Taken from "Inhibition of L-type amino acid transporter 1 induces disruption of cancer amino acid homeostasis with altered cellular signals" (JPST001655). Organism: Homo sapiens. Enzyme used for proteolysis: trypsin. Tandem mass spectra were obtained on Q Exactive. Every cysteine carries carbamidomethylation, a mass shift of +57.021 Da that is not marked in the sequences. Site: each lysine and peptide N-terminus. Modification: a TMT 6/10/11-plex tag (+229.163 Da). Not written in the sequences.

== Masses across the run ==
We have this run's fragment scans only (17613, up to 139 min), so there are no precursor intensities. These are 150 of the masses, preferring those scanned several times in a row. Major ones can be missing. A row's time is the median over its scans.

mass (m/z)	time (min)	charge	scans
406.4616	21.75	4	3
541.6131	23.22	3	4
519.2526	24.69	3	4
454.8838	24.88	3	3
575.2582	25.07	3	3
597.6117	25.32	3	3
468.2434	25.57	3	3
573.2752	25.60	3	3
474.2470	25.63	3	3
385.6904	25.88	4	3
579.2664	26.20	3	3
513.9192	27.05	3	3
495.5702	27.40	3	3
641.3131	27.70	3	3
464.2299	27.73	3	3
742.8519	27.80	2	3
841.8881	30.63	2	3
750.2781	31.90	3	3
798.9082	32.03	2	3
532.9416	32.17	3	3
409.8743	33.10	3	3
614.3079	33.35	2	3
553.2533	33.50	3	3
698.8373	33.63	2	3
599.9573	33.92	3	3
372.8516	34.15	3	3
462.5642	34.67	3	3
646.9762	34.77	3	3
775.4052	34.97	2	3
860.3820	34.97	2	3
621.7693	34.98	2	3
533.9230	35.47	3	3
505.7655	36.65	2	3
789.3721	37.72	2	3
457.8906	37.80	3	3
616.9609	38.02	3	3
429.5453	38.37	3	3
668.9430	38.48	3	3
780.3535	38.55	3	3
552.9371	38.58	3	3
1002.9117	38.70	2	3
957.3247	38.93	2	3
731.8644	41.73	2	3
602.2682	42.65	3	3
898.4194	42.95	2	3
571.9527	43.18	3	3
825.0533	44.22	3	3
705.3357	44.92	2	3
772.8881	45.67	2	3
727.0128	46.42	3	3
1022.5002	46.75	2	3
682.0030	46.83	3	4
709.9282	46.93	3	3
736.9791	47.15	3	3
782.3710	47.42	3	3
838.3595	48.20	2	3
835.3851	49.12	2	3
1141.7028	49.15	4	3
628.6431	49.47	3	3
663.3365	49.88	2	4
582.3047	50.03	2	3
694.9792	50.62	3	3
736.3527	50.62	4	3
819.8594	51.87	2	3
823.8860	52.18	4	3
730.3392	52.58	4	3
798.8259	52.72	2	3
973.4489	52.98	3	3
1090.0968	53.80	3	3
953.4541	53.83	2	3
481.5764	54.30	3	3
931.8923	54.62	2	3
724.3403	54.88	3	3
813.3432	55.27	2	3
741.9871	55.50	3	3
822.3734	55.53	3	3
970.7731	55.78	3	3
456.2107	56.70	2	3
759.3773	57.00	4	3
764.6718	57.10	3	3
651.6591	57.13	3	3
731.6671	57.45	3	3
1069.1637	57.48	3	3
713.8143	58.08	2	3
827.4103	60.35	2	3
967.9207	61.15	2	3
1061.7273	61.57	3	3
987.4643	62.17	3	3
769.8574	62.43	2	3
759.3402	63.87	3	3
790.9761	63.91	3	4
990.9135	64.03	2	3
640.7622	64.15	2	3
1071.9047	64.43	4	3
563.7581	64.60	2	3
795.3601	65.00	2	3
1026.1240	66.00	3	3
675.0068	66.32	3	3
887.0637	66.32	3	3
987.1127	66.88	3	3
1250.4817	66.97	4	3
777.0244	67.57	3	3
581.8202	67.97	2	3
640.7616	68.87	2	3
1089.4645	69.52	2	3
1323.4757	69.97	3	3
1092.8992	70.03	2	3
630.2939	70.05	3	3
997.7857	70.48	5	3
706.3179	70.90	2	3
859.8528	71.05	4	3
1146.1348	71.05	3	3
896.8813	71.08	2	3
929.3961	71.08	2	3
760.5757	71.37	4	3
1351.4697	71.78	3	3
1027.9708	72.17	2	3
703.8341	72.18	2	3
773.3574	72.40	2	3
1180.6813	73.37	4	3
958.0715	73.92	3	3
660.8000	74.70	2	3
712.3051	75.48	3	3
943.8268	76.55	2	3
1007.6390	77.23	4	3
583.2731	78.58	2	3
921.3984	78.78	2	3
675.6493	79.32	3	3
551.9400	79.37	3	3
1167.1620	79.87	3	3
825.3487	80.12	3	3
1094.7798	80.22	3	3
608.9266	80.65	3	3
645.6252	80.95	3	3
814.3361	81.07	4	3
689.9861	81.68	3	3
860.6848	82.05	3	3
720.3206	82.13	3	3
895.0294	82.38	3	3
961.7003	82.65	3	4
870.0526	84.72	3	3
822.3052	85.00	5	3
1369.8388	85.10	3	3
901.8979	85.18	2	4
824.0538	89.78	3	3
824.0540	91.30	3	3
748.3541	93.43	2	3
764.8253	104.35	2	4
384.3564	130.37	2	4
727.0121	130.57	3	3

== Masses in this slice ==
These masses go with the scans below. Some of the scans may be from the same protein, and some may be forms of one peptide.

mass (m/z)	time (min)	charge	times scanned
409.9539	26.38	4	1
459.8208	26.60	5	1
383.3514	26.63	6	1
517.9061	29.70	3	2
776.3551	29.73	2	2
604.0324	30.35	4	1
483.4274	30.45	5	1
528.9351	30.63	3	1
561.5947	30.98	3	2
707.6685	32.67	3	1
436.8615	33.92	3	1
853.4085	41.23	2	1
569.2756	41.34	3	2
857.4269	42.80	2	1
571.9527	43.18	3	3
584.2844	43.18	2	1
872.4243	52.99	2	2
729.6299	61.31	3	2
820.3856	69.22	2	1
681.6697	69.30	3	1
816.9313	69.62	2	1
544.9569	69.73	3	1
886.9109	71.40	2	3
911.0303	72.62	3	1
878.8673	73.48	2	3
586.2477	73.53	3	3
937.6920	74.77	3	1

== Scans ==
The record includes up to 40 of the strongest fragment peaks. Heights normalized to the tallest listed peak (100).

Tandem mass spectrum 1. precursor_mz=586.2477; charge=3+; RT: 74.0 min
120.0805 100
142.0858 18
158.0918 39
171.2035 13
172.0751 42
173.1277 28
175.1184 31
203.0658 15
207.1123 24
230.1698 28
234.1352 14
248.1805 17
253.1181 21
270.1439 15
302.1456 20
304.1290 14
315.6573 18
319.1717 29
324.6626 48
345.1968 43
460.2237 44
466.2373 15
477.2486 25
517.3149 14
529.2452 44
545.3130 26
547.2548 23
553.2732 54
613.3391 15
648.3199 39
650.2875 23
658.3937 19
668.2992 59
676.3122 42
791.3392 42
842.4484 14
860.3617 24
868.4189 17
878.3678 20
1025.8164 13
Peptide call: DDS[Phospho]FDSLDSFGSR
Confidence: 95%
From: LIM and calponin homology domains-containing protein 1 (LIMCH1, Q9UPQ0)
Labelled peaks: 120.0805 (Imm-F); 158.0918 (y1-NH3); 175.1184 (y1); 203.0658 (int DS); 230.1698 (tag ion); 302.1456 (y3-NH3); 319.1717 (y3); 345.1968 (b1); 460.2237 (b2); 466.2373 (y4); 529.2452 (b3-H3PO4); 553.2732 (y5); 650.2875 (y6-H2O); 668.2992 (y6); 676.3122 (b4-H3PO4); 791.3392 (b5-H3PO4); 868.4189 (y8); 878.3678 (b6-H3PO4)

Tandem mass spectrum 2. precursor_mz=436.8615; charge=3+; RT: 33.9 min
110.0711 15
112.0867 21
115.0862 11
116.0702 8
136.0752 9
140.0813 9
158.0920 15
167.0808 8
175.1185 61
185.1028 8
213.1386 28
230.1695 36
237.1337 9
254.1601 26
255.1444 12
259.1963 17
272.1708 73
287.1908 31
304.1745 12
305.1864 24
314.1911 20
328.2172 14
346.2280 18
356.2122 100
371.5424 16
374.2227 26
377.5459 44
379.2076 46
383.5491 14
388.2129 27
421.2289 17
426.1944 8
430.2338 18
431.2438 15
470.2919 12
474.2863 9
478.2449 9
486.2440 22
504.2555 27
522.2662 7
Peptide call: GS[Phospho]PRYS[Phospho]PR
Confidence: 98%
From: Serine/arginine-rich splicing factor 1 (SRSF1, Q07955)
Labelled peaks: 112.0867 (Imm-R-NH3); 136.0752 (Imm-Y); 158.0920 (y1-NH3); 175.1185 (y1); 230.1695 (tag ion); 254.1601 (y2-H2O); 255.1444 (y2-NH3); 259.1963 (a1); 272.1708 (y2); 287.1908 (b1); 305.1864 (b4-H3PO4^2); 356.2122 (b2-H3PO4); 379.2076 (y6-H3PO4^2); 426.1944 (a2); 504.2555 (y4-H3PO4)

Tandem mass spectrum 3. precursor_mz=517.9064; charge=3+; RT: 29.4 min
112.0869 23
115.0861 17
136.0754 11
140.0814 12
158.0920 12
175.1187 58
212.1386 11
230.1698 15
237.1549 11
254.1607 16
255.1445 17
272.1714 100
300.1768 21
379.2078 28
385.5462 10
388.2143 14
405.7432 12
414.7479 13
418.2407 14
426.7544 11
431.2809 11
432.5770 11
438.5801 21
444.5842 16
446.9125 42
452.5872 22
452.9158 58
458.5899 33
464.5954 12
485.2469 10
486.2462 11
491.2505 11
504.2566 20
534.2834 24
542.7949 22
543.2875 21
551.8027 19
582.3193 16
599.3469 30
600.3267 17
Peptide call: SRGS[Phospho]PRYS[Phospho]PR
Confidence: 95%
From: Serine/arginine-rich splicing factor 1 (SRSF1, Q07955)
Labelled peaks: 112.0869 (Imm-R-NH3); 136.0754 (Imm-Y); 158.0920 (y1-NH3); 175.1187 (y1); 230.1698 (tag ion); 237.1549 (b2^2); 254.1607 (y2-H2O); 255.1445 (y2-NH3); 272.1714 (y2); 300.1768 (b4-H3PO4^2); 379.2078 (y6-H3PO4^2); 426.7544 (b6-H3PO4^2); 485.2469 (prec-H3PO4^3); 504.2566 (y4-H3PO4); 599.3469 (b4-H3PO4)

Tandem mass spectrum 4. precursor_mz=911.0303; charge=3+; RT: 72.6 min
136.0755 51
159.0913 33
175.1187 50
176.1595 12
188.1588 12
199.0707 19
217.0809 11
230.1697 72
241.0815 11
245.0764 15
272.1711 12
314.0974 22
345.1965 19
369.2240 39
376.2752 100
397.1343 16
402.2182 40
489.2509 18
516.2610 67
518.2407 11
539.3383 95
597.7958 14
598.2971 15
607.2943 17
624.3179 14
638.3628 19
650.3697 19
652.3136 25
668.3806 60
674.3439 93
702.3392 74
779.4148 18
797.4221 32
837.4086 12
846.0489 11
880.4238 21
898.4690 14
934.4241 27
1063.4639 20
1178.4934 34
Peptide call: DSGYIDCWDSERS[Phospho]DSLS[Phospho]PPR
Confidence: 35%
Competing matches: DSGYIDCWDS[Phospho]ERSDSLS[Phospho]PPR (prob. 25%); DSGYIDCWDSERS[Phospho]DS[Phospho]LSPPR (prob. 5%); DSGYIDCWDS[Phospho]ERSDS[Phospho]LSPPR (prob. 5%)
The fragments leave the site open.
From: LIM and calponin homology domains-containing protein 1 (LIMCH1, Q9UPQ0), if the peptide is right
Labelled peaks for the leading candidate: 136.0755 (Imm-Y); 159.0913 (Imm-W); 175.1187 (y1); 230.1697 (tag ion); 272.1711 (y2); 345.1965 (b1); 369.2240 (y3); 489.2509 (b3); 624.3179 (a4); 638.3628 (y6-H3PO4); 652.3136 (b4); 880.4238 (b6)

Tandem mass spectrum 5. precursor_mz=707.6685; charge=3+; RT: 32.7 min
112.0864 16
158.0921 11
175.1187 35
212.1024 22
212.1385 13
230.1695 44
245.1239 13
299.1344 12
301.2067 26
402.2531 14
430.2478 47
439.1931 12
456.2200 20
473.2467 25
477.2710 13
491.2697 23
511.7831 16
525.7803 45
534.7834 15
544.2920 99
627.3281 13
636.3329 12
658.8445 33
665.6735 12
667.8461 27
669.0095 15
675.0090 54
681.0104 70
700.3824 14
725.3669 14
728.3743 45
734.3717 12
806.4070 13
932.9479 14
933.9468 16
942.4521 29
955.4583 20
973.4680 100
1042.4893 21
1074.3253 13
Peptide call: AENPSPRS[Phospho]PSSQTPNSR
Confidence: 90%
Competing matches: AENPSPRSPSSQT[Phospho]PNSR (prob. 5%)
The fragments leave the site open.
From: Denticleless protein homolog (DTL, Q9NZJ0)
Labelled peaks for the leading candidate: 112.0864 (Imm-R-NH3); 158.0921 (y1-NH3); 175.1187 (y1); 212.1024 (int NP); 230.1695 (tag ion); 245.1239 (y2-NH3); 299.1344 (int NPS); 301.2067 (b1); 402.2531 (a2); 430.2478 (b2); 456.2200 (y4-NH3); 473.2467 (y4); 491.2697 (b7^2); 525.7803 (b8-H3PO4^2); 544.2920 (b3); 675.0090 (prec-H3PO4^3); 700.3824 (a5); 725.3669 (b12-H3PO4^2); 728.3743 (b5); 955.4583 (y9-H2O); 973.4680 (y9); 1042.4893 (y10-H3PO4)

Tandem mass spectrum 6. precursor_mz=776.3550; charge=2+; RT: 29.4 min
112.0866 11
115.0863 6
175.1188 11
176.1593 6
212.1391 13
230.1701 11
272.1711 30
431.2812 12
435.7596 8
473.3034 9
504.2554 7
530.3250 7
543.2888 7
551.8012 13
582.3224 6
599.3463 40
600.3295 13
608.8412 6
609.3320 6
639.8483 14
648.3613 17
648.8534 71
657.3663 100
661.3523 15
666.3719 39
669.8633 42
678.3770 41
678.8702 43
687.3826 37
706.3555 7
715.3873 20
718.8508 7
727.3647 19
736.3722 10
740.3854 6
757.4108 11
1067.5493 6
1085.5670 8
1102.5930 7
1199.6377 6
Relative to scan 2, the neutral mass is about 243.13 Da heavier. The peaks in common include that scan's y1 and y2. Shifted by that mass: that scan's b1 to 530.3250 (b3 here).
Peptide call: SRGS[Phospho]PRYS[Phospho]PR
Confidence: 95%
From: Serine/arginine-rich splicing factor 1 (SRSF1, Q07955)
Labelled peaks: 112.0866 (Imm-R-NH3); 175.1188 (y1); 230.1701 (tag ion); 272.1711 (y2); 473.3034 (b2); 504.2554 (y4-H3PO4); 530.3250 (b3); 599.3463 (b4-H3PO4); 727.3647 (prec-H3PO4^2); 757.4108 (y6-H3PO4)

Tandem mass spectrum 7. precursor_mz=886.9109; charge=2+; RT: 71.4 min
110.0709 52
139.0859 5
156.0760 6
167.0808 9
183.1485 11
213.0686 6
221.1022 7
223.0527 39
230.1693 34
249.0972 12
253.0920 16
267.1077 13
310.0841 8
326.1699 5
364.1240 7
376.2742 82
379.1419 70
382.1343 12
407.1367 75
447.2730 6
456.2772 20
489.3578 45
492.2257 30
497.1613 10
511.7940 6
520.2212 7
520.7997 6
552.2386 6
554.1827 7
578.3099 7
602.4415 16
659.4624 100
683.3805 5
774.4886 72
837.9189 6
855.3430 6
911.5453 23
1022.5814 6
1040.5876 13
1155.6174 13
Peptide call: not identified

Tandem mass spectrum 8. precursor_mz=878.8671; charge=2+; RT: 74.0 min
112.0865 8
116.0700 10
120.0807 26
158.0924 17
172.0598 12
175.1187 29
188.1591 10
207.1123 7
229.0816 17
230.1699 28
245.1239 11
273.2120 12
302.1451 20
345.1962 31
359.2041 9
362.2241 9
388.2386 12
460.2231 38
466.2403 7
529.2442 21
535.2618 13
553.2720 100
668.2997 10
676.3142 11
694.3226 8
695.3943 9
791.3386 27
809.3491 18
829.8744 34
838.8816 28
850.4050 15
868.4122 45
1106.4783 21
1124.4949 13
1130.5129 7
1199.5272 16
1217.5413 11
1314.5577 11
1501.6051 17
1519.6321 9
The same neutral mass as scan 1, in a different charge state and at about the same time. The peaks in common include that scan's b1, b2, y1, y4, y5, y6 and y8.
Peptide call: DDS[Phospho]FDSLDSFGSR
Confidence: 90%
Competing matches: DDSFDS[Phospho]LDSFGSR (prob. 5%)
The fragments leave the site open.
From: LIM and calponin homology domains-containing protein 1 (LIMCH1, Q9UPQ0)
Labelled peaks for the leading candidate: 112.0865 (Imm-R-NH3); 120.0807 (Imm-F); 158.0924 (y1-NH3); 175.1187 (y1); 230.1699 (tag ion); 245.1239 (y2-NH3); 302.1451 (y3-NH3); 345.1962 (b1); 460.2231 (b2); 466.2403 (y4); 529.2442 (b3-H3PO4); 535.2618 (y5-H2O); 553.2720 (y5); 668.2997 (y6); 676.3142 (b4-H3PO4); 791.3386 (b5-H3PO4); 829.8744 (prec-H3PO4^2); 850.4050 (y8-H2O); 868.4122 (y8); 1106.4783 (b8-H3PO4); 1130.5129 (y10); 1199.5272 (y11-H3PO4); 1314.5577 (y12-H3PO4)

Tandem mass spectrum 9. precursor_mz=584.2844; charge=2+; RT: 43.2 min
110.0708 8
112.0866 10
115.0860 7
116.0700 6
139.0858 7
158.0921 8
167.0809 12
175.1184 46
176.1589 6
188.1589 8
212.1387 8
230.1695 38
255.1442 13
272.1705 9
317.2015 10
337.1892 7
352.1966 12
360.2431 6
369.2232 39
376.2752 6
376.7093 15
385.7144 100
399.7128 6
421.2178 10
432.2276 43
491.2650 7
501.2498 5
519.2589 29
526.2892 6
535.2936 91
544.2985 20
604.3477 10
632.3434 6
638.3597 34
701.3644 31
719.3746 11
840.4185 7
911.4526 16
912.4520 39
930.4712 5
Peptide call: SDSLS[Phospho]PPR
Confidence: 99%
From: LIM and calponin homology domains-containing protein 1 (LIMCH1, Q9UPQ0)
Labelled peaks: 112.0866 (Imm-R-NH3); 158.0921 (y1-NH3); 175.1184 (y1); 230.1695 (tag ion); 255.1442 (y2-NH3); 272.1705 (y2); 317.2015 (b1); 352.1966 (y3-NH3); 369.2232 (y3); 432.2276 (b2); 491.2650 (a3); 501.2498 (b3-H2O); 519.2589 (b3); 535.2936 (prec-H3PO4^2); 604.3477 (a4); 632.3434 (b4); 638.3597 (y6-H3PO4); 701.3644 (b5-H3PO4)

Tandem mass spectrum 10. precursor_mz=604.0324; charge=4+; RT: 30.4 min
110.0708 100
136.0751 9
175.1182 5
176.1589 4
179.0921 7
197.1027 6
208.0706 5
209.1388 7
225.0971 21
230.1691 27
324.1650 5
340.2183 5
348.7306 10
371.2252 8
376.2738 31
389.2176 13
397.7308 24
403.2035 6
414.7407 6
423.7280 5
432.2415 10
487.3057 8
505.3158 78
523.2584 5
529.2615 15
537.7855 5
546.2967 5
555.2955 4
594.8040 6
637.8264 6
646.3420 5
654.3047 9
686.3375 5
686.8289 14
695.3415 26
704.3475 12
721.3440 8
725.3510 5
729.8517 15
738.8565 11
Peptide call: RRHDS[Phospho]VENSDS[Phospho]HVEK
Confidence: 60%
Competing matches: RRHDS[Phospho]VENS[Phospho]DSHVEK (prob. 35%)
The fragments leave the site open.
From: Ubiquitin carboxyl-terminal hydrolase 42 (USP42, Q9H9J4)
Labelled peaks for the leading candidate: 110.0708 (Imm-H); 230.1691 (tag ion); 340.2183 (b3^2); 371.2252 (y4^2); 376.2738 (y1); 389.2176 (b4-NH3^2); 397.7308 (b4^2); 432.2415 (b5-H3PO4^2); 487.3057 (y2-H2O); 505.3158 (y2); 546.2967 (b7-H3PO4^2); 704.3475 (b10-H3PO4^2)

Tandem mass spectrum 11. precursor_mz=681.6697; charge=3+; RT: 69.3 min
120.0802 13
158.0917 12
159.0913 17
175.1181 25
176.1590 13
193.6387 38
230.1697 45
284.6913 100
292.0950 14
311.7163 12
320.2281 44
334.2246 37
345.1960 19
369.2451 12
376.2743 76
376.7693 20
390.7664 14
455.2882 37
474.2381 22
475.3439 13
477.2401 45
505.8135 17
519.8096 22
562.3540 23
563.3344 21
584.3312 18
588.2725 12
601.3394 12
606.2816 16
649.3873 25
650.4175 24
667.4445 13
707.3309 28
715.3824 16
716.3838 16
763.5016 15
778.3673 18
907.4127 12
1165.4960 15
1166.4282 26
Peptide call: RLS[Phospho]VLEEEATEGGTSR
Confidence: 99%
From: Calpain-15 (CAPN15, O75808)
Labelled peaks: 158.0917 (y1-NH3); 175.1181 (y1); 193.6387 (b1^2); 230.1697 (tag ion); 284.6913 (b3-H3PO4^2); 334.2246 (b4-H3PO4^2); 390.7664 (b5-H3PO4^2); 455.2882 (b6-H3PO4^2); 477.2401 (y5); 519.8096 (b7-H3PO4^2); 584.3312 (b8-H3PO4^2); 588.2725 (y6-H2O); 606.2816 (y6); 667.4445 (b4-H3PO4); 707.3309 (y7); 778.3673 (y8); 907.4127 (y9); 1165.4960 (y11)

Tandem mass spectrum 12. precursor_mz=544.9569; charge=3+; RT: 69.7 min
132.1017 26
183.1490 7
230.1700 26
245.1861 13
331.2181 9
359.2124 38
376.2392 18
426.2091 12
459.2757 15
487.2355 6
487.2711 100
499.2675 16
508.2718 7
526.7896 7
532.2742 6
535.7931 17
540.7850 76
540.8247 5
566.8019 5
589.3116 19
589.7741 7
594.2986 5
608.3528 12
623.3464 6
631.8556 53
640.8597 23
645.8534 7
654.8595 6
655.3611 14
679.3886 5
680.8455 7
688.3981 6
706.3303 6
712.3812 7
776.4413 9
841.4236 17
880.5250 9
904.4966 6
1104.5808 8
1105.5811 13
Peptide call: EQPAGERT[Phospho]PLLL
Confidence: 99%
From: Transmembrane 7 superfamily member 3 (TM7SF3, Q9NS93)
Labelled peaks: 132.1017 (y1); 230.1700 (tag ion); 245.1861 (y2); 331.2181 (a1); 359.2124 (b1); 459.2757 (a2); 487.2711 (b2); 499.2675 (b7^2); 540.7850 (b8-H3PO4^2); 589.3116 (b9-H3PO4^2); 589.7741 (b8^2); 645.8534 (b10-H3PO4^2); 655.3611 (b4); 712.3812 (b5); 841.4236 (b6); 880.5250 (y8-H3PO4)

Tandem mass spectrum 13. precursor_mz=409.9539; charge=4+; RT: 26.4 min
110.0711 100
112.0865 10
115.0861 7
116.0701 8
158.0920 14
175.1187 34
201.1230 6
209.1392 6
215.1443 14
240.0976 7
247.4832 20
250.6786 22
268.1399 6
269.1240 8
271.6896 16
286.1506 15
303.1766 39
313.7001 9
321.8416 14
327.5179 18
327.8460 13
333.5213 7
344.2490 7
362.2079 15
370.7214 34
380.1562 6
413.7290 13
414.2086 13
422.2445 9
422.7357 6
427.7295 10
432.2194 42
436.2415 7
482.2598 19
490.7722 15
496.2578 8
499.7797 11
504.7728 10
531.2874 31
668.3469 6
Peptide call: RRES[Phospho]MHVEQR
Confidence: 99%
From: Calpain-15 (CAPN15, O75808)
Labelled peaks: 110.0711 (Imm-H); 112.0865 (Imm-R-NH3); 158.0920 (y1-NH3); 175.1187 (y1); 271.6896 (b2^2); 286.1506 (y2-NH3); 303.1766 (y2); 370.7214 (b4-H3PO4^2); 414.2086 (y3-H2O); 432.2194 (y3); 436.2415 (b5-H3PO4^2); 504.7728 (b6-H3PO4^2); 531.2874 (y4); 668.3469 (y5)

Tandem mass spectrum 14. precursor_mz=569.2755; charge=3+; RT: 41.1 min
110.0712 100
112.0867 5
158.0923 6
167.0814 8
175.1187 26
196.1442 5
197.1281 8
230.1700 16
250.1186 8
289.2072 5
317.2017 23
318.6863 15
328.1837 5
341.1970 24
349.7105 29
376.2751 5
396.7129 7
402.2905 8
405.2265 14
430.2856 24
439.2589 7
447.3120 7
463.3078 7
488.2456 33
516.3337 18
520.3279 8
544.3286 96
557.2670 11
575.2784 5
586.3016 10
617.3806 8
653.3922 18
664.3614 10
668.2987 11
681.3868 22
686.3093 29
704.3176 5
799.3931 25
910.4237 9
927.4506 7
Peptide call: SINHQIES[Phospho]PSER
Confidence: 99%
From: LIM and calponin homology domains-containing protein 1 (LIMCH1, Q9UPQ0)
Labelled peaks: 110.0712 (Imm-H); 112.0867 (Imm-R-NH3); 158.0923 (y1-NH3); 175.1187 (y1); 230.1700 (tag ion); 289.2072 (a1); 317.2017 (b1); 341.1970 (b4^2); 396.7129 (b5-NH3^2); 402.2905 (a2); 405.2265 (b5^2); 430.2856 (b2); 488.2456 (y4); 516.3337 (a3); 544.3286 (b3); 557.2670 (y5-H3PO4); 653.3922 (a4); 664.3614 (b4-NH3); 681.3868 (b4); 686.3093 (y6-H3PO4); 799.3931 (y7-H3PO4); 927.4506 (y8-H3PO4)

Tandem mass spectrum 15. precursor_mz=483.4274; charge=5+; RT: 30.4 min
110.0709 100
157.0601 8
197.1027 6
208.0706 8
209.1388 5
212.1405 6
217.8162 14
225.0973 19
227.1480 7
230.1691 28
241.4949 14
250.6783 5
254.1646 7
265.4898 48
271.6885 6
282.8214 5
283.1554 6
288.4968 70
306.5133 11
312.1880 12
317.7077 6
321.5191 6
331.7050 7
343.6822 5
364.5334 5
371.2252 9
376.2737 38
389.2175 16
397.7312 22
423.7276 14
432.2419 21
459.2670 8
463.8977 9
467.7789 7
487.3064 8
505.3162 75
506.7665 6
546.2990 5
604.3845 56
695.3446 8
Peptide call: RRHDS[Phospho]VENSDS[Phospho]HVEK
Confidence: 50%
Competing matches: RRHDS[Phospho]VENS[Phospho]DSHVEK (prob. 50%)
The fragments leave the site open.
From: Ubiquitin carboxyl-terminal hydrolase 42 (USP42, Q9H9J4)
Labelled peaks for the leading candidate: 110.0709 (Imm-H); 227.1480 (b3^3); 230.1691 (tag ion); 265.4898 (b4^3); 271.6885 (b2^2); 331.7050 (b3-NH3^2); 371.2252 (y4^2); 376.2737 (y1); 389.2175 (b4-NH3^2); 397.7312 (b4^2); 432.2419 (b5-H3PO4^2); 487.3064 (y2-H2O); 505.3162 (y2); 506.7665 (y7-H3PO4^2); 546.2990 (b7-H3PO4^2); 604.3845 (y3)

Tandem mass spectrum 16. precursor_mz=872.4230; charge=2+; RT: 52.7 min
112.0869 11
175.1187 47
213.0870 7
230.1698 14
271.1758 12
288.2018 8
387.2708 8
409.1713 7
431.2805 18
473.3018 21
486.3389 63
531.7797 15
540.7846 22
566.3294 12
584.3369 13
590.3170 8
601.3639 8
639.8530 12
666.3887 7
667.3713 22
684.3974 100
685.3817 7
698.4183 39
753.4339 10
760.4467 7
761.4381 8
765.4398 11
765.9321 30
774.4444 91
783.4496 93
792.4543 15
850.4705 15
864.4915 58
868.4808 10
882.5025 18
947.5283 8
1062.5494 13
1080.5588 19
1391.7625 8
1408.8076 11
Peptide call: SRQT[Phospho]PS[Phospho]PDVVLR
Confidence: 95%
From: LIM and calponin homology domains-containing protein 1 (LIMCH1, Q9UPQ0)
Labelled peaks: 112.0869 (Imm-R-NH3); 175.1187 (y1); 213.0870 (int PD); 230.1698 (tag ion); 271.1758 (y2-NH3); 288.2018 (y2); 387.2708 (y3); 473.3018 (b2); 486.3389 (y4); 584.3369 (b3-NH3); 601.3639 (b3); 684.3974 (b4-H3PO4); 698.4183 (y6); 864.4915 (y8-H3PO4)

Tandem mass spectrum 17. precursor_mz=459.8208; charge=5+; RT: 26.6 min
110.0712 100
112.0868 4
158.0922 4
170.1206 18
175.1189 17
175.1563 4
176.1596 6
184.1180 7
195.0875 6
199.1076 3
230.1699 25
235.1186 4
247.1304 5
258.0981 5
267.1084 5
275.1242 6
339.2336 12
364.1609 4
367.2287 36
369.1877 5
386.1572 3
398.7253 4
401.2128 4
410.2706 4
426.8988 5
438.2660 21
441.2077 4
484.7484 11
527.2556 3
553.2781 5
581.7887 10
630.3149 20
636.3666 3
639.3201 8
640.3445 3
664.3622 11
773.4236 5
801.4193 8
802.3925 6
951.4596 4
Peptide call: HAPEHHPGHGDRLS[Phospho]PGER
Confidence: 99%
From: Ubiquitin carboxyl-terminal hydrolase 42 (USP42, Q9H9J4)
Labelled peaks: 110.0712 (Imm-H); 112.0868 (Imm-R-NH3); 158.0922 (y1-NH3); 175.1189 (y1); 184.1180 (b1^2); 195.0875 (int GH); 230.1699 (tag ion); 235.1186 (int HP); 247.1304 (int HH-CO); 267.1084 (int EH); 275.1242 (int HH); 339.2336 (a1); 364.1609 (int PEH); 367.2287 (b1); 398.7253 (y7-H3PO4^2); 401.2128 (b5^2); 410.2706 (a2); 438.2660 (b2); 441.2077 (y4-NH3); 484.7484 (y9-H3PO4^2); 527.2556 (y5-H3PO4); 553.2781 (y10-H3PO4^2); 581.7887 (y11-H3PO4^2); 630.3149 (y12-H3PO4^2); 636.3666 (a4); 640.3445 (y6-H3PO4); 664.3622 (b4); 773.4236 (a5); 801.4193 (b5)

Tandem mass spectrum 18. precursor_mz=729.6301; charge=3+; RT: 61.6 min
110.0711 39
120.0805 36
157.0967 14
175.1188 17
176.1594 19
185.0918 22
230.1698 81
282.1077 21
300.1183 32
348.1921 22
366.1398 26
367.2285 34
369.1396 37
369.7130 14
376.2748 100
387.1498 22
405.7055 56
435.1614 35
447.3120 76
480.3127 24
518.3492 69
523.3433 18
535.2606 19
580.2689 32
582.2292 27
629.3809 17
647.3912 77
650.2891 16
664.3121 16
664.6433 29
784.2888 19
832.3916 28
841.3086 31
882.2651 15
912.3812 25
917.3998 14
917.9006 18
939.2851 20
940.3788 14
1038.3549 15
Peptide call: HGRDDSFDS[Phospho]LDS[Phospho]FGSR
Confidence: 55%
Competing matches: HGRDDSFDS[Phospho]LDSFGS[Phospho]R (prob. 35%)
The fragments leave the site open.
From: LIM and calponin homology domains-containing protein 1 (LIMCH1, Q9UPQ0)
Labelled peaks for the leading candidate: 110.0711 (Imm-H); 120.0805 (Imm-F); 175.1188 (y1); 230.1698 (tag ion); 348.1921 (b4^2); 367.2285 (b1); 405.7055 (b5^2); 535.2606 (y5-H3PO4); 580.2689 (b8^2); 650.2891 (y6-H3PO4)

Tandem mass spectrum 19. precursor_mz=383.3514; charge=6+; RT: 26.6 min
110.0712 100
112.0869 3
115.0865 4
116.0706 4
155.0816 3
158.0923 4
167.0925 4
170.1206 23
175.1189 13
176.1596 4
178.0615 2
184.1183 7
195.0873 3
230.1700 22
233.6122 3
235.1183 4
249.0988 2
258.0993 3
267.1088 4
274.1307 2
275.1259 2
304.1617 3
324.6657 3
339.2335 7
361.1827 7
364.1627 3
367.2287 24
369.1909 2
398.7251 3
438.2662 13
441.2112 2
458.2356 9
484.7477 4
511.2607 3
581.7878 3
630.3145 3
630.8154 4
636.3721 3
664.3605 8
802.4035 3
Same neutral mass as scan 17, at another charge and at about the same time. The peaks in common include that scan's b1, b1^2, b2, b4 and y1.
Peptide call: HAPEHHPGHGDRLS[Phospho]PGER
Confidence: 99%
From: Ubiquitin carboxyl-terminal hydrolase 42 (USP42, Q9H9J4)
Labelled peaks: 110.0712 (Imm-H); 112.0869 (Imm-R-NH3); 155.0816 (int PG); 158.0923 (y1-NH3); 167.0925 (int GH-CO); 175.1189 (y1); 184.1183 (b1^2); 195.0873 (int GH); 230.1700 (tag ion); 235.1183 (int HP); 249.0988 (int EH-H2O); 267.1088 (int EH); 275.1259 (int HH); 304.1617 (y2); 339.2335 (a1); 361.1827 (y3); 364.1627 (int PEH); 367.2287 (b1); 398.7251 (y7-H3PO4^2); 438.2662 (b2); 441.2112 (y4-NH3); 458.2356 (y4); 484.7477 (y9-H3PO4^2); 581.7878 (y11-H3PO4^2); 630.3145 (y12-H3PO4^2); 630.8154 (y12-H3PO4^2 M+1); 664.3605 (b4)

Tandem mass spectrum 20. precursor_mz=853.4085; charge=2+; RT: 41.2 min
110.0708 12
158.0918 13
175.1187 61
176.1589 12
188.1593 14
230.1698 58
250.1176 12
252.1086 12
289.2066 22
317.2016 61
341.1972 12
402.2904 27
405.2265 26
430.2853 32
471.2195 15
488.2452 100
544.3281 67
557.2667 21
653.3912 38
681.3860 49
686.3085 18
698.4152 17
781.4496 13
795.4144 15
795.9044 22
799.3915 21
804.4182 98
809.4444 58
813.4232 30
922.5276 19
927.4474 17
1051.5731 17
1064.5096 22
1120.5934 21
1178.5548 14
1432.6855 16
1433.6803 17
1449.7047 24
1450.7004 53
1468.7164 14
Same neutral mass as scan 14, in a different charge state and at about the same time. Recurring here: scan 14's b1, b2, b3, b4, y1 and y4.
Peptide call: SINHQIES[Phospho]PSER
Confidence: 99%
From: LIM and calponin homology domains-containing protein 1 (LIMCH1, Q9UPQ0)
Labelled peaks: 110.0708 (Imm-H); 158.0918 (y1-NH3); 175.1187 (y1); 230.1698 (tag ion); 252.1086 (int NH); 289.2066 (a1); 317.2016 (b1); 402.2904 (a2); 430.2853 (b2); 471.2195 (y4-NH3); 488.2452 (y4); 544.3281 (b3); 557.2667 (y5-H3PO4); 653.3912 (a4); 681.3860 (b4); 686.3085 (y6-H3PO4); 781.4496 (a5); 799.3915 (y7-H3PO4); 804.4182 (prec-H3PO4^2); 809.4444 (b5); 922.5276 (b6); 927.4474 (y8-H3PO4); 1051.5731 (b7); 1064.5096 (y9-H3PO4); 1120.5934 (b8-H3PO4); 1178.5548 (y10-H3PO4)

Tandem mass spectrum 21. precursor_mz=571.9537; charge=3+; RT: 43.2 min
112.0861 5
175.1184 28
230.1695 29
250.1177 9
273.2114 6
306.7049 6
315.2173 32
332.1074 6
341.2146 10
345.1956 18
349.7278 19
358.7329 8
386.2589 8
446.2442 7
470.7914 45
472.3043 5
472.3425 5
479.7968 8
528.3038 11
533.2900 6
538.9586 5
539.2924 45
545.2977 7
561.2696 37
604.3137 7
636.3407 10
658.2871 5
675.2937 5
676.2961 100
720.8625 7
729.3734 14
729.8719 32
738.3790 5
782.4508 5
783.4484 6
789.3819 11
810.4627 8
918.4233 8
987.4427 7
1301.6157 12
Peptide call: DTDDIES[Phospho]PKR
Confidence: 99%
From: LIM and calponin homology domains-containing protein 1 (LIMCH1, Q9UPQ0)
Labelled peaks: 112.0861 (Imm-R-NH3); 175.1184 (y1); 230.1695 (tag ion); 306.7049 (y3-NH3^2); 315.2173 (y3^2); 332.1074 (int TDD); 345.1956 (b1); 349.7278 (y4-H3PO4^2); 446.2442 (b2); 470.7914 (y6-H3PO4^2); 528.3038 (y7-H3PO4^2); 539.2924 (prec-H3PO4^3); 561.2696 (b3); 636.3407 (y9-H3PO4^2); 658.2871 (b4-H2O); 676.2961 (b4); 789.3819 (b5); 918.4233 (b6); 987.4427 (b7-H3PO4)

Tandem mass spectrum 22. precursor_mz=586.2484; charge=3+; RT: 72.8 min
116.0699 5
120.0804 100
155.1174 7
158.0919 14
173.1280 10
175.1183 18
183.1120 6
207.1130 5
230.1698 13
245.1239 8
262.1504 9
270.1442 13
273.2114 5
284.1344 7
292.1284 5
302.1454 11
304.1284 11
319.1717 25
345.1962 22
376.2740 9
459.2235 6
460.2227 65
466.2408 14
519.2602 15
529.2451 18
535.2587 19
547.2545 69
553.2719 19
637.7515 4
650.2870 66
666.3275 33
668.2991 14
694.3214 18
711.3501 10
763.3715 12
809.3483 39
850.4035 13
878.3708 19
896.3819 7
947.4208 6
Same precursor as scan 1. A modification may sit on another residue here, which would move the fragments between the two sites. Shared peaks include scan 1's b1, b2, y1, y3 and y4.
Peptide call: DDSFDSLDS[Phospho]FGSR
Confidence: 95%
Competing matches: DDSFDS[Phospho]LDSFGSR (prob. 5%)
The fragments leave the site open.
From: LIM and calponin homology domains-containing protein 1 (LIMCH1, Q9UPQ0)
Labelled peaks for the leading candidate: 120.0804 (Imm-F); 158.0919 (y1-NH3); 175.1183 (y1); 230.1698 (tag ion); 245.1239 (y2-NH3); 262.1504 (y2); 292.1284 (int FGS); 302.1454 (y3-NH3); 319.1717 (y3); 345.1962 (b1); 460.2227 (b2); 466.2408 (y4); 519.2602 (a3); 529.2451 (b3-H2O); 535.2587 (y5-H3PO4); 547.2545 (b3); 650.2870 (y6-H3PO4); 666.3275 (a4); 694.3214 (b4); 763.3715 (y7-H3PO4); 809.3483 (b5); 850.4035 (y8-H3PO4); 878.3708 (b6-H2O); 896.3819 (b6)

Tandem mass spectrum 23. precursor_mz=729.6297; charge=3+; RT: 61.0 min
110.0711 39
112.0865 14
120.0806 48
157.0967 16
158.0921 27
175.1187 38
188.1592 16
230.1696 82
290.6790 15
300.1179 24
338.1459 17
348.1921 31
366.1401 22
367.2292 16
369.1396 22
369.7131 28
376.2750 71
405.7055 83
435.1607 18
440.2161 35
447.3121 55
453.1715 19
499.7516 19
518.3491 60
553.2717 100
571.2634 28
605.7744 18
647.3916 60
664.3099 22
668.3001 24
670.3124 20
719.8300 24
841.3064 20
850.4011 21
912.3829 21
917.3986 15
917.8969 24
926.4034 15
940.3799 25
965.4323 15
Against scan 1, this peptide measures about 430.15 Da heavier. Recurring here: scan 1's y1, y5 and y6.
Peptide call: HGRDDS[Phospho]FDS[Phospho]LDSFGSR
Confidence: 99%
From: LIM and calponin homology domains-containing protein 1 (LIMCH1, Q9UPQ0)
Labelled peaks: 110.0711 (Imm-H); 112.0865 (Imm-R-NH3); 120.0806 (Imm-F); 158.0921 (y1-NH3); 175.1187 (y1); 230.1696 (tag ion); 290.6790 (b3^2); 348.1921 (b4^2); 367.2292 (b1); 405.7055 (b5^2); 440.2161 (b6-H3PO4^2); 553.2717 (y5); 571.2634 (b8-H3PO4^2); 668.3001 (y6); 850.4011 (y8-H3PO4); 965.4323 (y9-H3PO4)

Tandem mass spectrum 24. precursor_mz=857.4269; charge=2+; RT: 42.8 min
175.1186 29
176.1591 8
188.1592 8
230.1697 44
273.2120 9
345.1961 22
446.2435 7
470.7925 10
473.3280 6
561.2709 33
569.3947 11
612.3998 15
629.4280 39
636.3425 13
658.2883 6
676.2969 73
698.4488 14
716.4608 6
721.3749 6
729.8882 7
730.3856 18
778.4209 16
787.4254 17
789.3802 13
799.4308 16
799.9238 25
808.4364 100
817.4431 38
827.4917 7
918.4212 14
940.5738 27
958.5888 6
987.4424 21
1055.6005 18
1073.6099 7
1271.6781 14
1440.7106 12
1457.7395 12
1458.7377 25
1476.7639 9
Same neutral mass as scan 21, in a different charge state and at about the same time. Shared peaks include that scan's b1, b2, b3, b4, b5, b6 and y1.
Peptide call: DTDDIES[Phospho]PKR
Confidence: 99%
From: LIM and calponin homology domains-containing protein 1 (LIMCH1, Q9UPQ0)
Labelled peaks: 175.1186 (y1); 230.1697 (tag ion); 345.1961 (b1); 446.2435 (b2); 470.7925 (y6-H3PO4^2); 561.2709 (b3); 612.3998 (y3-NH3); 629.4280 (y3); 636.3425 (y9-H3PO4^2); 658.2883 (b4-H2O); 676.2969 (b4); 698.4488 (y4-H3PO4); 721.3749 (b9-H3PO4^2); 778.4209 (y4-H2O); 789.3802 (b5); 808.4364 (prec-H3PO4^2); 827.4917 (y5-H3PO4); 918.4212 (b6); 940.5738 (y6-H3PO4); 987.4424 (b7-H3PO4); 1055.6005 (y7-H3PO4); 1271.6781 (y9-H3PO4)

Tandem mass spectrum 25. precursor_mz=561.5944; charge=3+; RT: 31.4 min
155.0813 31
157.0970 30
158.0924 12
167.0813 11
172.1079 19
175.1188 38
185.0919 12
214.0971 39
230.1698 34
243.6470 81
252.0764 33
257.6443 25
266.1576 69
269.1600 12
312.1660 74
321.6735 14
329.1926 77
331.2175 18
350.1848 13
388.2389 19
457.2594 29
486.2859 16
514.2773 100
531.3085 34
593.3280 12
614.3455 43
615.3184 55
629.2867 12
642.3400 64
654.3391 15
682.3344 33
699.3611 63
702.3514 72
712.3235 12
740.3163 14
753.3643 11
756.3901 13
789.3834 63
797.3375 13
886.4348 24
Peptide call: TGS[Phospho]GQGPSSTGQPGR
Confidence: 99%
From: Protein AHNAK2 (AHNAK2, Q8IVF2)
Labelled peaks: 155.0813 (int GP); 157.0970 (int PS-CO); 158.0924 (y1-NH3); 167.0813 (int PS-H2O); 175.1188 (y1); 185.0919 (int PS); 230.1698 (tag ion); 312.1660 (y3-NH3); 329.1926 (y3); 331.2175 (b1); 388.2389 (b2); 514.2773 (y5); 615.3184 (y6); 642.3400 (b5-H3PO4); 699.3611 (b6-H3PO4); 702.3514 (y7); 712.3235 (a5); 740.3163 (b5); 789.3834 (y8); 797.3375 (b6); 886.4348 (y9)

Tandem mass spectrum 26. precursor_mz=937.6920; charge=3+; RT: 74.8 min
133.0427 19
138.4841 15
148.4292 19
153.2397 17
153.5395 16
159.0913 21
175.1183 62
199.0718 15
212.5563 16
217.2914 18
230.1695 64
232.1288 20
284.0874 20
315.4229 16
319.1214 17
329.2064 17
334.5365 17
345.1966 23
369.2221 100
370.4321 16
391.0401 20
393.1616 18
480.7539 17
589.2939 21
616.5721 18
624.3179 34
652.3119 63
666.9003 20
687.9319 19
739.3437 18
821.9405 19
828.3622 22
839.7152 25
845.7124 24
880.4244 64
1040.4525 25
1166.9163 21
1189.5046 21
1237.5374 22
Peptide call: DSGYIDCWDSERS[Phospho]DS[Phospho]LS[Phospho]PPR
Confidence: 35%
Competing matches: DSGYIDCWDS[Phospho]ERSDS[Phospho]LS[Phospho]PPR (prob. 25%); DSGYIDCWDS[Phospho]ERS[Phospho]DSLS[Phospho]PPR (prob. 25%)
The fragments leave the site open.
From: LIM and calponin homology domains-containing protein 1 (LIMCH1, Q9UPQ0)
Labelled peaks for the leading candidate: 133.0427 (Imm-C(cam)); 159.0913 (Imm-W); 175.1183 (y1); 230.1695 (tag ion); 345.1966 (b1); 369.2221 (y3); 624.3179 (a4); 652.3119 (b4); 880.4244 (b6); 1040.4525 (b7)

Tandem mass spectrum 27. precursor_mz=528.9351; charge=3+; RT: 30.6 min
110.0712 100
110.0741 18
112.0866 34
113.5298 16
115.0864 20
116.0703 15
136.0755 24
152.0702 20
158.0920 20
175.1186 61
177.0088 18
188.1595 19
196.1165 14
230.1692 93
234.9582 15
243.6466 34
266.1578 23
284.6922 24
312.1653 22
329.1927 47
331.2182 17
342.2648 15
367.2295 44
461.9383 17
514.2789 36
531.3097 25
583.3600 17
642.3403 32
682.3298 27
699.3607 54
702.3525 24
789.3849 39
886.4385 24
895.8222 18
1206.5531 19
Against scan 25, the neutral mass is about 97.98 Da lighter. Shared peaks include scan 25's b1, y1, y3, y7, y8 and y9. Moved by the same mass: that scan's b5 to 642.3403, b6 to 699.3607.
Peptide call: TGS[Dehydrated]GQGPSSTGQPGR
Confidence: 80%
From: Protein AHNAK2 (AHNAK2, Q8IVF2), if the peptide is right
Labelled peaks: 112.0866 (Imm-R-NH3); 158.0920 (y1-NH3); 175.1186 (y1); 230.1692 (tag ion); 312.1653 (y3-NH3); 329.1927 (y3); 331.2182 (b1); 514.2789 (b4); 642.3403 (b5); 682.3298 (b6-NH3); 699.3607 (b6); 702.3525 (y7); 789.3849 (y8); 886.4385 (y9)

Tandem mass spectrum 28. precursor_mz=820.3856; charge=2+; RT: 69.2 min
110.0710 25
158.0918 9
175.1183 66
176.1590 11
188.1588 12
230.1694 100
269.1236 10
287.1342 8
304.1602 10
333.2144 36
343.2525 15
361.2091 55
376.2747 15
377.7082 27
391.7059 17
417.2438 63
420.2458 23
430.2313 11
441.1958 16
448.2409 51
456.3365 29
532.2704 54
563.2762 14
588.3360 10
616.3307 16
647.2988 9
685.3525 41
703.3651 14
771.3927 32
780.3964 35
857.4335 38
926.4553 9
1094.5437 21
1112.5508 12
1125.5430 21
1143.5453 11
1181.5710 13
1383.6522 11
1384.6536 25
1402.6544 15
Peptide call: MSPAS[Phospho]PIDDIER
Confidence: 99%
From: ELL-associated factor 2 (EAF2, Q96CJ1)
Labelled peaks: 158.0918 (y1-NH3); 175.1183 (y1); 230.1694 (tag ion); 287.1342 (y2-NH3); 304.1602 (y2); 333.2144 (a1); 361.2091 (b1); 417.2438 (y3); 420.2458 (a2); 430.2313 (b2-H2O); 441.1958 (int PIDD); 448.2409 (b2); 532.2704 (y4); 588.3360 (a4); 616.3307 (b4); 647.2988 (y5); 685.3525 (b5-H3PO4); 771.3927 (prec-H3PO4^2); 857.4335 (y7); 926.4553 (y8-H3PO4); 1094.5437 (y10-H3PO4); 1125.5430 (b9-H3PO4); 1181.5710 (y11-H3PO4)

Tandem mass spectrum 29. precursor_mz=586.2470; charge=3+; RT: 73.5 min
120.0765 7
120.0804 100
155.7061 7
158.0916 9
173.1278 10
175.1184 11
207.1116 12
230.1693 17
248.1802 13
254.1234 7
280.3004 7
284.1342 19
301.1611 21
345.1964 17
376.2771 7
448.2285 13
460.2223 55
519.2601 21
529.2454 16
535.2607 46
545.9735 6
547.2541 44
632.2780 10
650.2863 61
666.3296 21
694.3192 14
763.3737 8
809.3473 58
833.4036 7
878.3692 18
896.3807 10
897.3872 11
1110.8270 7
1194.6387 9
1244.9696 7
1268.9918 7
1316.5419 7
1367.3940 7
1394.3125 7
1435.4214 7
Same neutral mass as scan 8, in a different charge state and at about the same time. A modification may sit on another residue here, which would move the fragments between the two sites. Recurring here: scan 8's b1, b2 and y1.
Peptide call: DDSFDSLDSFGS[Phospho]R
Confidence: 98%
From: LIM and calponin homology domains-containing protein 1 (LIMCH1, Q9UPQ0)
Labelled peaks: 120.0804 (Imm-F); 158.0916 (y1-NH3); 175.1184 (y1); 230.1693 (tag ion); 301.1611 (y3-H3PO4); 345.1964 (b1); 448.2285 (y4-H3PO4); 460.2223 (b2); 519.2601 (a3); 529.2454 (b3-H2O); 535.2607 (y5-H3PO4); 547.2541 (b3); 650.2863 (y6-H3PO4); 666.3296 (a4); 694.3192 (b4); 763.3737 (y7-H3PO4); 809.3473 (b5); 878.3692 (b6-H2O); 896.3807 (b6); 897.3872 (b6 M+1)

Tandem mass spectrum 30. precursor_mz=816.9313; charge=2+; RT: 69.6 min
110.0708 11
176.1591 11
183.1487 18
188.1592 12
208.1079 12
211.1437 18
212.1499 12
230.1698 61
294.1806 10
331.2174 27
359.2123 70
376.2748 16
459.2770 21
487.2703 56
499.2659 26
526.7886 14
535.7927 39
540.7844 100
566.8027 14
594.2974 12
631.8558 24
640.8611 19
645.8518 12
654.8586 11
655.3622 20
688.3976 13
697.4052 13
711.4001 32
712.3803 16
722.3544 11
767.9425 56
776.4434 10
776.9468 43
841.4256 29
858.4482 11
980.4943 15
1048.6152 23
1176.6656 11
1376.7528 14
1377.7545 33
The same neutral mass as scan 12, in a different charge state and at about the same time. Recurring here: that scan's b1, b2, b4, b5, b6 and b7^2.
Peptide call: EQPAGERT[Phospho]PLLL
Confidence: 99%
From: Transmembrane 7 superfamily member 3 (TM7SF3, Q9NS93)
Labelled peaks: 183.1487 (int PL-CO); 211.1437 (int PL); 230.1698 (tag ion); 331.2174 (a1); 359.2123 (b1); 459.2770 (a2); 487.2703 (b2); 499.2659 (b7^2); 540.7844 (b8-H3PO4^2); 645.8518 (b10-H3PO4^2); 655.3622 (b4); 712.3803 (b5); 767.9425 (prec-H3PO4^2); 841.4256 (b6); 980.4943 (b7-NH3); 1048.6152 (y10-H3PO4); 1176.6656 (y11-H3PO4)

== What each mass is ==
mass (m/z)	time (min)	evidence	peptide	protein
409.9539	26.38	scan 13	RRES[Phospho]MHVEQR	CAPN15
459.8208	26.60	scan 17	HAPEHHPGHGDRLS[Phospho]PGER	USP42
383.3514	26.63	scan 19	HAPEHHPGHGDRLS[Phospho]PGER	USP42
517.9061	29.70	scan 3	SRGS[Phospho]PRYS[Phospho]PR	SRSF1
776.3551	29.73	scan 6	SRGS[Phospho]PRYS[Phospho]PR	SRSF1
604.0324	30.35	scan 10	RRHDS[Phospho]VENSDS[Phospho]HVEK (site uncertain)	USP42
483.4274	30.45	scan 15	RRHDS[Phospho]VENSDS[Phospho]HVEK (site uncertain)	USP42
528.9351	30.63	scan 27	TGS[Dehydrated]GQGPSSTGQPGR (uncertain)	AHNAK2, if the peptide is right
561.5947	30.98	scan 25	TGS[Phospho]GQGPSSTGQPGR	AHNAK2
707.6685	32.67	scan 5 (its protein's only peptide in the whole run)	AENPSPRS[Phospho]PSSQTPNSR (site uncertain)	DTL (rests on one peptide)
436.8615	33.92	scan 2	GS[Phospho]PRYS[Phospho]PR	SRSF1
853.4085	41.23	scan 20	SINHQIES[Phospho]PSER	LIMCH1
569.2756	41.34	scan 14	SINHQIES[Phospho]PSER	LIMCH1
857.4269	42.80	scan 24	DTDDIES[Phospho]PKR	LIMCH1
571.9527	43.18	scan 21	DTDDIES[Phospho]PKR	LIMCH1
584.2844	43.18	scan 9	SDSLS[Phospho]PPR	LIMCH1
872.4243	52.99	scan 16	SRQT[Phospho]PS[Phospho]PDVVLR	LIMCH1
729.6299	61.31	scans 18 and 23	HGRDDS[Phospho]FDS[Phospho]LDSFGSR	LIMCH1
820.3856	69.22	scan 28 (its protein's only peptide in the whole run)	MSPAS[Phospho]PIDDIER	EAF2 (rests on one peptide)
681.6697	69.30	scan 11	RLS[Phospho]VLEEEATEGGTSR	CAPN15
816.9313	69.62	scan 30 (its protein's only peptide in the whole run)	EQPAGERT[Phospho]PLLL	TM7SF3 (rests on one peptide)
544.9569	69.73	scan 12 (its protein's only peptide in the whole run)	EQPAGERT[Phospho]PLLL	TM7SF3 (rests on one peptide)
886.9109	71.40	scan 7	not assigned	-
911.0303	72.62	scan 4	DSGYIDCWDSERS[Phospho]DSLS[Phospho]PPR (only a guess)	LIMCH1, if the peptide is right
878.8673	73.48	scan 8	DDS[Phospho]FDSLDSFGSR (site uncertain)	LIMCH1
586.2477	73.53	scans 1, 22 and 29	DDSFDSLDSFGS[Phospho]R	LIMCH1
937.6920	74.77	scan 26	DSGYIDCWDSERS[Phospho]DS[Phospho]LS[Phospho]PPR (site uncertain)	LIMCH1

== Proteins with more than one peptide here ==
- Scans 1, 8, 9, 14, 16, 18, 20, 21, 22, 23, 24, 26 and 29: 7 peptides of LIM and calponin homology domains-containing protein 1 (LIMCH1, Q9UPQ0). These scans cover residues 163-172, 176-223 and 966-977 of its 1083 residues. Scan 4 may belong here too.
- Scans 2, 3 and 6: 2 peptides of Serine/arginine-rich splicing factor 1 (SRSF1, Q07955). These scans cover residues 231-240 of its 248 residues.
- Scans 10, 15, 17 and 19: 2 peptides of Ubiquitin carboxyl-terminal hydrolase 42 (USP42, Q9H9J4). These scans cover residues 994-1011 and 1162-1176 of its 1324 residues.
- Scans 11 and 13: 2 peptides of Calpain-15 (CAPN15, O75808). These scans cover residues 294-309 and 453-462 of its 1086 residues.